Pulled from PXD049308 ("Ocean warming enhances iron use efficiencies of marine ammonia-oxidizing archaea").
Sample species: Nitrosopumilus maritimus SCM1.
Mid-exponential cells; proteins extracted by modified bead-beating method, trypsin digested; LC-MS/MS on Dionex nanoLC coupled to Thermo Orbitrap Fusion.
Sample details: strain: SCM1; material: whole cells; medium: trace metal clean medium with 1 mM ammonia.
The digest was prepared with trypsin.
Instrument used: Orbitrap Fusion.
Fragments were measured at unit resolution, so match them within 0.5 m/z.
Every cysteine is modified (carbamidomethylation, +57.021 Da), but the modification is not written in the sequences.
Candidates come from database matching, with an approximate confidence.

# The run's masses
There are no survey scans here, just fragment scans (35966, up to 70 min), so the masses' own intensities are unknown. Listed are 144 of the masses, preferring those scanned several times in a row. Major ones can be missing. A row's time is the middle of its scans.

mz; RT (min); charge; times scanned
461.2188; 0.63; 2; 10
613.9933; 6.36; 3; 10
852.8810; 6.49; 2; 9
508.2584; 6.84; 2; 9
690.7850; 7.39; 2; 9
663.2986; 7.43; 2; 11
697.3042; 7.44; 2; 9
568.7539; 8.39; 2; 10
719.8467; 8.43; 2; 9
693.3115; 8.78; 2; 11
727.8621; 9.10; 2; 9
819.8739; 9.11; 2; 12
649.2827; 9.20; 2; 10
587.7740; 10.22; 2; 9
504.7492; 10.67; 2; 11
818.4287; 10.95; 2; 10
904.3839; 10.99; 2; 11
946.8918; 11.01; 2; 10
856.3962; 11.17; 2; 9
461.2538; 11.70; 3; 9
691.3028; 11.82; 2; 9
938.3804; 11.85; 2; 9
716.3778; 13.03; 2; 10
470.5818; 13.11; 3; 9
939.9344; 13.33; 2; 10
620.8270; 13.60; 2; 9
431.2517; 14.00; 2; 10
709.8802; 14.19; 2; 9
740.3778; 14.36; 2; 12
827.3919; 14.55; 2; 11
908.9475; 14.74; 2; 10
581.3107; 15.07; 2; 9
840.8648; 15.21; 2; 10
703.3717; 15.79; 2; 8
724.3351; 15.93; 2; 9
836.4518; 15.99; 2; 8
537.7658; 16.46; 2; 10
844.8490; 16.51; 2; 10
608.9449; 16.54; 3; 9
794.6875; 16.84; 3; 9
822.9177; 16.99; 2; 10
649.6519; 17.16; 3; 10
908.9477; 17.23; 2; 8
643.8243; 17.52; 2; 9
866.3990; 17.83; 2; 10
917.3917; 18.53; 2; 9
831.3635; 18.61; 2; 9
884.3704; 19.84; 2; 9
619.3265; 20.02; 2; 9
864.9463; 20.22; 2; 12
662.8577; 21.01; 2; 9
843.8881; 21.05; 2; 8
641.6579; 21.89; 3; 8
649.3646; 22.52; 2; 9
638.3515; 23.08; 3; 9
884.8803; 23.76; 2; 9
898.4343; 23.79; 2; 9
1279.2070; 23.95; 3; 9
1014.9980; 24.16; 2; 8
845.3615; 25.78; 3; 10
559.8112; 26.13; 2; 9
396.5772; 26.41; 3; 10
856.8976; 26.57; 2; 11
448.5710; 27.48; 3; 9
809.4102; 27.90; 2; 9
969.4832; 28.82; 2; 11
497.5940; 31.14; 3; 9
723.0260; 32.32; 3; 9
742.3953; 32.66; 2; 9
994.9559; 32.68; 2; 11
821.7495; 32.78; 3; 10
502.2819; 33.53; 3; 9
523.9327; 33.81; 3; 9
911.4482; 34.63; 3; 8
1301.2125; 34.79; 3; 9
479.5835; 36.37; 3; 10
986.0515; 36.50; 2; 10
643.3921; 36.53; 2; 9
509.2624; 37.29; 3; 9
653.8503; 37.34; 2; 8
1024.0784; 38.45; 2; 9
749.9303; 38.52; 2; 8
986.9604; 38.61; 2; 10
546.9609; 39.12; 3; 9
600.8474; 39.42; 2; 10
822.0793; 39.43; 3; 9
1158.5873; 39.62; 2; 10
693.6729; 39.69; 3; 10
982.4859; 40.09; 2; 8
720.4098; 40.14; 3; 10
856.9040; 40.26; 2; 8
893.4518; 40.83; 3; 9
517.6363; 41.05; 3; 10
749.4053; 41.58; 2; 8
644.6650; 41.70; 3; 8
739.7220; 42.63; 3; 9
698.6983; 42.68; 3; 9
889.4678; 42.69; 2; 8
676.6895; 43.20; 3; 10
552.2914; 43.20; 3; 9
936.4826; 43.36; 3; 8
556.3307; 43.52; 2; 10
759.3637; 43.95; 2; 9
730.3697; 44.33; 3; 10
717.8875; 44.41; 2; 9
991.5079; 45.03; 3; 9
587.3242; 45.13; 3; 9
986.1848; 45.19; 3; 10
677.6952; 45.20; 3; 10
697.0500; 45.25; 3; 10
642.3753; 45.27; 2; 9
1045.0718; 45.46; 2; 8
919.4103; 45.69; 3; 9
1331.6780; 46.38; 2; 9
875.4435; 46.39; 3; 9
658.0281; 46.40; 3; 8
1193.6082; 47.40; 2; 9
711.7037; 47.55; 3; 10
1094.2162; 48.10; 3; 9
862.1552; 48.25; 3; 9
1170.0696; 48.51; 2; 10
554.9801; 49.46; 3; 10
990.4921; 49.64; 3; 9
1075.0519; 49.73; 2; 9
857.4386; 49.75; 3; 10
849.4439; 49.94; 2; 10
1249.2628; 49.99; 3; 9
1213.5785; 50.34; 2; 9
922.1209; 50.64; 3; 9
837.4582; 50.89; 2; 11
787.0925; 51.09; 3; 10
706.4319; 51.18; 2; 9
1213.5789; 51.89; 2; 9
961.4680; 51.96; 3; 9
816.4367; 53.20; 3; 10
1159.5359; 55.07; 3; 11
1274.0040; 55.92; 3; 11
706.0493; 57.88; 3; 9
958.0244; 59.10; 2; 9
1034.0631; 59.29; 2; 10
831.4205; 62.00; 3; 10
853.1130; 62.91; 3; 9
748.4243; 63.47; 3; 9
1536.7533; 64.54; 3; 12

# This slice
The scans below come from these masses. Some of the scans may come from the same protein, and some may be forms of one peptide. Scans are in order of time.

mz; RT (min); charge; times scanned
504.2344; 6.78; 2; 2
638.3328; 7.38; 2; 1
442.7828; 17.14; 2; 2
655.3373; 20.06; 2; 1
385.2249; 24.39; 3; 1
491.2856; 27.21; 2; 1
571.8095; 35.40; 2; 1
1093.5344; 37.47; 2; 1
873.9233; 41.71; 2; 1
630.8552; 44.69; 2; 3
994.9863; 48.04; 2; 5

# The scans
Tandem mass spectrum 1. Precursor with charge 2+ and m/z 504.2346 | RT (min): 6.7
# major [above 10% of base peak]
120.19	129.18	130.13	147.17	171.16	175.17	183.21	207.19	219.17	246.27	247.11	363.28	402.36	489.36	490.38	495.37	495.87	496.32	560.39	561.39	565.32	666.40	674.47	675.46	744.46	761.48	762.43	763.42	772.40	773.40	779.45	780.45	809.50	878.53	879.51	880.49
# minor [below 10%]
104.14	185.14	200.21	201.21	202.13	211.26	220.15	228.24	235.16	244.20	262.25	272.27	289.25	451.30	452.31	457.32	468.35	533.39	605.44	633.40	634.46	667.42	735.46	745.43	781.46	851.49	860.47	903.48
Candidate sequences:
* DMSNASLNR 99%
Peaks accounted for: 104.14 imm M, 175.17 y1, 219.17 a2, 247.11 b2, 289.25 y2, 402.36 y3, 489.36 y4, 490.38 y4 iso1, 495.37 p-H2O^2+, 560.39 y5, 561.39 y5 iso1, 674.47 y6, 675.46 y6 iso1, 744.46 y7-NH3, 745.43 y7-NH3 iso1, 761.48 y7

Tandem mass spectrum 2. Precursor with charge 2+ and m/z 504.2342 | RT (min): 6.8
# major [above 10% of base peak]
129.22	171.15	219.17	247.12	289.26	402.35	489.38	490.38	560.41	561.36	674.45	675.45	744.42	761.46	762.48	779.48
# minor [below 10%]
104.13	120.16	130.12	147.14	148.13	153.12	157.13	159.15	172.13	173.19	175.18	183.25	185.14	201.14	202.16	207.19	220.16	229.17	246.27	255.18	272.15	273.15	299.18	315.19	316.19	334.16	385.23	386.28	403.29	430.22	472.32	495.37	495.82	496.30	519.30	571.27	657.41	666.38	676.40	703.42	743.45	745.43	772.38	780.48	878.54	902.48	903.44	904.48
Same precursor as scan 1 and at about the same time. Recurring here: scan 1's b2, y1, y2, y3, y4, y5, y6 and y7.
Candidate sequences:
* DMSNASLNR 99%
Peaks accounted for: 104.13 imm M, 157.13 y1-H2O, 175.18 y1, 219.17 a2, 229.17 b2-H2O, 247.12 b2, 289.26 y2, 316.19 b3-H2O, 334.16 b3, 385.23 y3-NH3, 402.35 y3, 403.29 y3 iso1, 430.22 b4-H2O, 472.32 y4-NH3, 489.38 y4, 490.38 y4 iso1, 495.37 p-H2O^2+, 519.30 b5, 560.41 y5, 561.36 y5 iso1, 657.41 y6-NH3, 674.45 y6, 743.45 y7-H2O, 744.42 y7-NH3, 745.43 y7-NH3 iso1, 761.46 y7, 762.48 y7 iso1

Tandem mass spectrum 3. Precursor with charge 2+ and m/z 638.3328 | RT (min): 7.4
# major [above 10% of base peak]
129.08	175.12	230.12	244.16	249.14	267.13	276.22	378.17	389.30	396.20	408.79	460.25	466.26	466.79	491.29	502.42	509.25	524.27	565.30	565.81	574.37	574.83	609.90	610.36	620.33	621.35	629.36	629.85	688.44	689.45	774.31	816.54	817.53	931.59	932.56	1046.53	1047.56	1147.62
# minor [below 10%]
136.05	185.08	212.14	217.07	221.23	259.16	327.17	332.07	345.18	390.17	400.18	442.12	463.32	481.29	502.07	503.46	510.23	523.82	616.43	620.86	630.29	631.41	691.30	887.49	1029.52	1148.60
Candidate sequences:
* GATDDKGELITR 99%
Peaks accounted for: 129.08 b2, 175.12 y1, 212.14 b3-H2O, 230.12 b3, 259.16 y2-NH3, 276.22 y2, 327.17 b4-H2O, 345.18 b4, 389.30 y3, 408.79 y7^2+, 442.12 b5-H2O, 460.25 b5, 466.26 y8^2+, 502.42 y4, 503.46 y4 iso1, 523.82 y9^2+, 574.37 y10^2+, 609.90 y11^2+, 629.36 p-H2O^2+, 631.41 y5, 688.44 y6, 689.45 y6 iso1, 774.31 b8, 816.54 y7, 817.53 y7 iso1, 887.49 b9, 931.59 y8, 932.56 y8 iso1, 1029.52 y9-NH3, 1046.53 y9, 1047.56 y9 iso1, 1147.62 y10, 1148.60 y10 iso1

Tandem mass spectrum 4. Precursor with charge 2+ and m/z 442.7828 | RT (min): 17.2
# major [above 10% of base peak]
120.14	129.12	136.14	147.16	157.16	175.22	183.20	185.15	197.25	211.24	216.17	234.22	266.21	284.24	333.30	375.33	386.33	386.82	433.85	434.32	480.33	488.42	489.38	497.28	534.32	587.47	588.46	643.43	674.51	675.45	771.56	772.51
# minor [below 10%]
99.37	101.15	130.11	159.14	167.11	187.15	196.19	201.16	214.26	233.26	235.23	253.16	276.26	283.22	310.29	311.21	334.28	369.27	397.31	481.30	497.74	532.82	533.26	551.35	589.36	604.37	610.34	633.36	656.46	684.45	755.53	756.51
Candidate sequences:
* IPSVIVTR 99%
Peaks accounted for: 157.16 y1-H2O, 175.22 y1, 183.20 a2, 211.24 b2, 276.26 y2, 375.33 y3, 386.33 y7^2+, 397.31 b4, 433.85 p-H2O^2+, 488.42 y4, 489.38 y4 iso1, 587.47 y5, 588.46 y5 iso1, 656.46 y6-H2O, 674.51 y6, 675.45 y6 iso1, 771.56 y7, 772.51 y7 iso1

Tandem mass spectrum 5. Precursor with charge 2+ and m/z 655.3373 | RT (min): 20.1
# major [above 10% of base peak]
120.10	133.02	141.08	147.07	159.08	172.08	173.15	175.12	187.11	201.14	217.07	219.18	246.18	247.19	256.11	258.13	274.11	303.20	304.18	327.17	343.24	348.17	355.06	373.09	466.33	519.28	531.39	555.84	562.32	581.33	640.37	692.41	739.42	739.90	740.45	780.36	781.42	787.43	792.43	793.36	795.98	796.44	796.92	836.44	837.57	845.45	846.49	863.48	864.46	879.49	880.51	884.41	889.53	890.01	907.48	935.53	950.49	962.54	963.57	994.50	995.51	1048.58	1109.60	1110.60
Candidate sequences:
* SIFVAGTDTDVGK 99%
Peaks accounted for: 120.10 imm F, 147.07 y1, 173.15 a2, 187.11 y2-NH3, 201.14 b2, 303.20 y3, 348.17 b3, 519.28 y5, 792.43 y8, 793.36 y8 iso1, 845.45 y9-H2O, 863.48 y9, 864.46 y9 iso1, 962.54 y10, 963.57 y10 iso1, 1109.60 y11, 1110.60 y11 iso1

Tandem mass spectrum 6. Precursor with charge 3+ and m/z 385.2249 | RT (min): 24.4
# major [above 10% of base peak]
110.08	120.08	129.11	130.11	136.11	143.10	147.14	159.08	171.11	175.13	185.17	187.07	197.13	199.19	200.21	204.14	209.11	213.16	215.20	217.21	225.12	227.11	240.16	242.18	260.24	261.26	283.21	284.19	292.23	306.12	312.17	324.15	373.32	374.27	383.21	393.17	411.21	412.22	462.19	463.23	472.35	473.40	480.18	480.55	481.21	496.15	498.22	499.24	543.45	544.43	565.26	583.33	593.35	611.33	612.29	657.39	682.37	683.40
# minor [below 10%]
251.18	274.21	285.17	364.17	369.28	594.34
Candidate sequences:
* DAHSSLAVLIK 99%
Peaks accounted for: 110.08 imm H, 129.11 y1-H2O, 147.14 y1, 159.08 a2, 187.07 b2, 242.18 y2-H2O, 260.24 y2, 306.12 b6^2+ or b3-H2O, 324.15 b3, 373.32 y3, 374.27 y3 iso1, 393.17 b4-H2O, 411.21 b4, 412.22 b4 iso1, 472.35 y4, 473.40 y4 iso1, 498.22 b5, 499.24 b5 iso1, 543.45 y5, 544.43 y5 iso1, 611.33 b6, 682.37 b7

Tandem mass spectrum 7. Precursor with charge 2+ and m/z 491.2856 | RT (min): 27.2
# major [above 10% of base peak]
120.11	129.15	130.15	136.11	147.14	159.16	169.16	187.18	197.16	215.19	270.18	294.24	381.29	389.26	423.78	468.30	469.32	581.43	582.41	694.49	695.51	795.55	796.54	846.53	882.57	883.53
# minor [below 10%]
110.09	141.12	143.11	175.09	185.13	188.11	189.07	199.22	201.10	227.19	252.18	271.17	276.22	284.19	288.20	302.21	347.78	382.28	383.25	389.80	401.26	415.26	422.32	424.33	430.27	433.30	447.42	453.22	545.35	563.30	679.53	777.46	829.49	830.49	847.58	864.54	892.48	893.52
Candidate sequences:
* VSTILSSFK 99%
Peaks accounted for: 120.11 imm F, 129.15 y1-H2O, 147.14 y1, 159.16 a2, 169.16 b2-H2O, 187.18 b2, 270.18 b3-H2O, 276.22 y2-H2O, 288.20 b3, 294.24 y2, 347.78 y6^2+, 381.29 y3, 382.28 y3 iso1, 383.25 b4-H2O, 389.26 y7-H2O^2+, 401.26 b4, 468.30 y4, 469.32 y4 iso1, 563.30 y5-H2O, 581.43 y5, 582.41 y5 iso1, 694.49 y6, 695.51 y6 iso1, 777.46 y7-H2O, 795.55 y7, 796.54 y7 iso1, 864.54 y8-H2O, 882.57 y8, 883.53 y8 iso1

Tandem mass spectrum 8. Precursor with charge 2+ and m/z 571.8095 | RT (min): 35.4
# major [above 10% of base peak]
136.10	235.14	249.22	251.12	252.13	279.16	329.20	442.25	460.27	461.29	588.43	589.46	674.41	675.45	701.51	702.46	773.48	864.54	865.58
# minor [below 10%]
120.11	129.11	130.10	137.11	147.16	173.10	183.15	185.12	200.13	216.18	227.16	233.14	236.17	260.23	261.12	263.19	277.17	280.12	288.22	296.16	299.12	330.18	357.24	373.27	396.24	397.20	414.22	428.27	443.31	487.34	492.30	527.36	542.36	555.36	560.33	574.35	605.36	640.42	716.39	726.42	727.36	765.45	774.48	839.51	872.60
Candidate sequences:
* DYYITNLIK 99%
Peaks accounted for: 129.11 y1-H2O, 136.10 imm Y, 147.16 y1, 251.12 a2, 260.23 y2, 279.16 b2, 373.27 y3, 414.22 a3, 442.25 b3, 443.31 b3 iso1, 487.34 y4, 555.36 b4, 588.43 y5, 589.46 y5 iso1, 701.51 y6, 702.46 y6 iso1, 864.54 y7, 865.58 y7 iso1

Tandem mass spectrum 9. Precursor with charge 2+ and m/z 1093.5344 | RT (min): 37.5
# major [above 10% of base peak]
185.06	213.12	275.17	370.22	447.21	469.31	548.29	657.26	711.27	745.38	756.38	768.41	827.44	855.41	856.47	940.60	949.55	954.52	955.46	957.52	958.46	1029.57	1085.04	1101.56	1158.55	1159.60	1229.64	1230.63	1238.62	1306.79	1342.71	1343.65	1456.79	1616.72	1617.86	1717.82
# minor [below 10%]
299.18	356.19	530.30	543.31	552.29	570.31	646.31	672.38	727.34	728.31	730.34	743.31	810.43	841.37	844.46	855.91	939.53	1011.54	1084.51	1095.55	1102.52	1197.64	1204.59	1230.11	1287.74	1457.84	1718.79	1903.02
Candidate sequences:
* ALVGGATCNIAGFVSGYTGDGAK 99%
Peaks accounted for: 185.06 b2, 275.17 y3, 370.22 a5, 447.21 y5, 469.31 b6, 530.30 y6-H2O, 548.29 y6, 552.29 b7-H2O, 570.31 b7, 711.27 y7, 730.34 b8, 768.41 y8, 827.44 b9-NH3, 844.46 b9, 855.41 y9, 939.53 b10-H2O, 940.60 b10-NH3, 954.52 y10, 955.46 y10 iso1, 957.52 b10, 958.46 b10 iso1, 1011.54 b11-NH3, 1101.56 y11, 1102.52 y11 iso1, 1158.55 y12, 1159.60 y12 iso1, 1229.64 y13, 1342.71 y14, 1343.65 y14 iso1, 1456.79 y15, 1457.84 y15 iso1, 1616.72 y16, 1617.86 y16 iso1, 1717.82 y17, 1718.79 y17 iso1, 1903.02 y20

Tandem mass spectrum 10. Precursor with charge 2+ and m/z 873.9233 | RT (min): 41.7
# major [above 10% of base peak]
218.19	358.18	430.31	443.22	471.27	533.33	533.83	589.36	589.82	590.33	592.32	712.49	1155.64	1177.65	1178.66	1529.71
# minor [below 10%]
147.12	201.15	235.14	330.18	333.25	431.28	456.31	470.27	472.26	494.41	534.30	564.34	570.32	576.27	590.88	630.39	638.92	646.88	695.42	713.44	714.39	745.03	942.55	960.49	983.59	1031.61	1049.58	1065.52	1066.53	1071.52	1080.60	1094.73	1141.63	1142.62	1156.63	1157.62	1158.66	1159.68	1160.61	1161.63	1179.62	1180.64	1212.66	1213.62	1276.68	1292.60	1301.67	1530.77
Candidate sequences:
* QPSVSAKNEGIEECAK 85%
* other 15%
Peaks accounted for: 147.12 y1, 201.15 y2-NH3, 218.19 y2, 471.27 a5 or b9^2+, 570.32 b6, 589.36 y10^2+, 1031.61 y9-H2O, 1049.58 y9, 1159.68 y10-H2O, 1177.65 y10, 1178.66 y10 iso1, 1212.66 a12, 1529.71 b14, 1530.77 b14 iso1

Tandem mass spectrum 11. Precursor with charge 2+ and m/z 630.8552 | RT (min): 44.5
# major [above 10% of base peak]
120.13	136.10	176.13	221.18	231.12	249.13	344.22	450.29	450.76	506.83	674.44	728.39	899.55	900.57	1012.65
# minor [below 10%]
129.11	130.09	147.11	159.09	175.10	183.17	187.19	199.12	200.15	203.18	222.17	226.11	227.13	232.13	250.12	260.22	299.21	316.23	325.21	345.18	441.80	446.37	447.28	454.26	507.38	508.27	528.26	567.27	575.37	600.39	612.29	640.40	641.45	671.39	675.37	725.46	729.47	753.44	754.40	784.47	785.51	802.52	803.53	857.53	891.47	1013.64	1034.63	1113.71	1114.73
Candidate sequences:
* FTLPQVEWLK 99%
Peaks accounted for: 129.11 y1-H2O, 130.09 y1-NH3, 147.11 y1, 159.09 imm W, 221.18 a2, 231.12 b2-H2O, 249.13 b2, 260.22 y2, 344.22 b3-H2O, 446.37 y3, 447.28 y3 iso1, 450.29 y7^2+, 506.83 y8^2+, 575.37 y4, 674.44 y5, 675.37 y5 iso1, 784.47 y6-H2O, 785.51 y6-NH3, 802.52 y6, 803.53 y6 iso1, 899.55 y7, 900.57 y7 iso1, 1012.65 y8, 1013.64 y8 iso1, 1113.71 y9

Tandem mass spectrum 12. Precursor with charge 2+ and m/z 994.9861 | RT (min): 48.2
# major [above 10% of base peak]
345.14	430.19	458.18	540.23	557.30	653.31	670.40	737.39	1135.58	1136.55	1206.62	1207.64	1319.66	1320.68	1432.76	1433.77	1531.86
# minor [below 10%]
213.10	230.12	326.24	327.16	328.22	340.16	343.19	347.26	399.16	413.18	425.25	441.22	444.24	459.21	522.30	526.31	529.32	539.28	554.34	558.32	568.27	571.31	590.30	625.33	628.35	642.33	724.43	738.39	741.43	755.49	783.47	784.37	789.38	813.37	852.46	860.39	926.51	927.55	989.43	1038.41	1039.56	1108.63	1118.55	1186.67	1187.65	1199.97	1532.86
Candidate sequences:
* DNDIVIIAPWDFNEAEK 99%
Peaks accounted for: 213.10 b2-NH3, 230.12 b2, 327.16 b3-H2O, 328.22 b3-NH3, 345.14 b3, 347.26 y3, 430.19 a4, 441.22 b4-NH3, 458.18 b4, 529.32 a5, 539.28 b5-H2O, 540.23 b5-NH3, 557.30 b5, 558.32 b5 iso1, 568.27 y9^2+, 590.30 y5, 642.33 a6, 653.31 b6-NH3, 670.40 b6, 737.39 y6, 738.39 y6 iso1, 755.49 a7, 783.47 b7, 852.46 y7, 1038.41 y8, 1118.55 y9-NH3, 1135.58 y9, 1136.55 y9 iso1, 1206.62 y10, 1207.64 y10 iso1, 1319.66 y11, 1320.68 y11 iso1, 1432.76 y12, 1433.77 y12 iso1, 1531.86 y13, 1532.86 y13 iso1

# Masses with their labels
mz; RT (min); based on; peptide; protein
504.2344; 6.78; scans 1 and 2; DMSNASLNR; bioD
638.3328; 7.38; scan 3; GATDDKGELITR; Peptidase M20 (A9A499)
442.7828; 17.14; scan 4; IPSVIVTR; bioD
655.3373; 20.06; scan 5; SIFVAGTDTDVGK; bioD
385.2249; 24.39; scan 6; DAHSSLAVLIK; Peptidase M20 (A9A499)
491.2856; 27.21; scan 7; VSTILSSFK; bioD
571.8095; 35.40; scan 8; DYYITNLIK; bioD
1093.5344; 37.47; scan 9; ALVGGATCNIAGFVSGYTGDGAK; Peptidase M20 (A9A499)
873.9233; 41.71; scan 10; QPSVSAKNEGIEECAK; Peptidase M20 (A9A499)
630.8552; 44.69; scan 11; FTLPQVEWLK; eif1a
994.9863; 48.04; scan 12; DNDIVIIAPWDFNEAEK; eif1a

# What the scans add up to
- Scans 1, 2, 4, 5, 7 and 8: 5 peptides of ATP-dependent dethiobiotin synthetase BioD (bioD, A9A5K8). These scans cover residues 3-15, 94-102, 126-134, 138-145 and 207-215 of its 228 residues.
- Scans 3, 6, 9 and 10: 4 peptides of Peptidase M20 (Nmar_0692, A9A499). These scans cover residues 24-39, 114-125, 209-219 and 290-312 of its 450 residues.
- Scans 11 and 12: 2 peptides of Translation initiation factor 1A (eif1a, A9A209). These scans cover residues 62-78 and 85-94 of its 103 residues.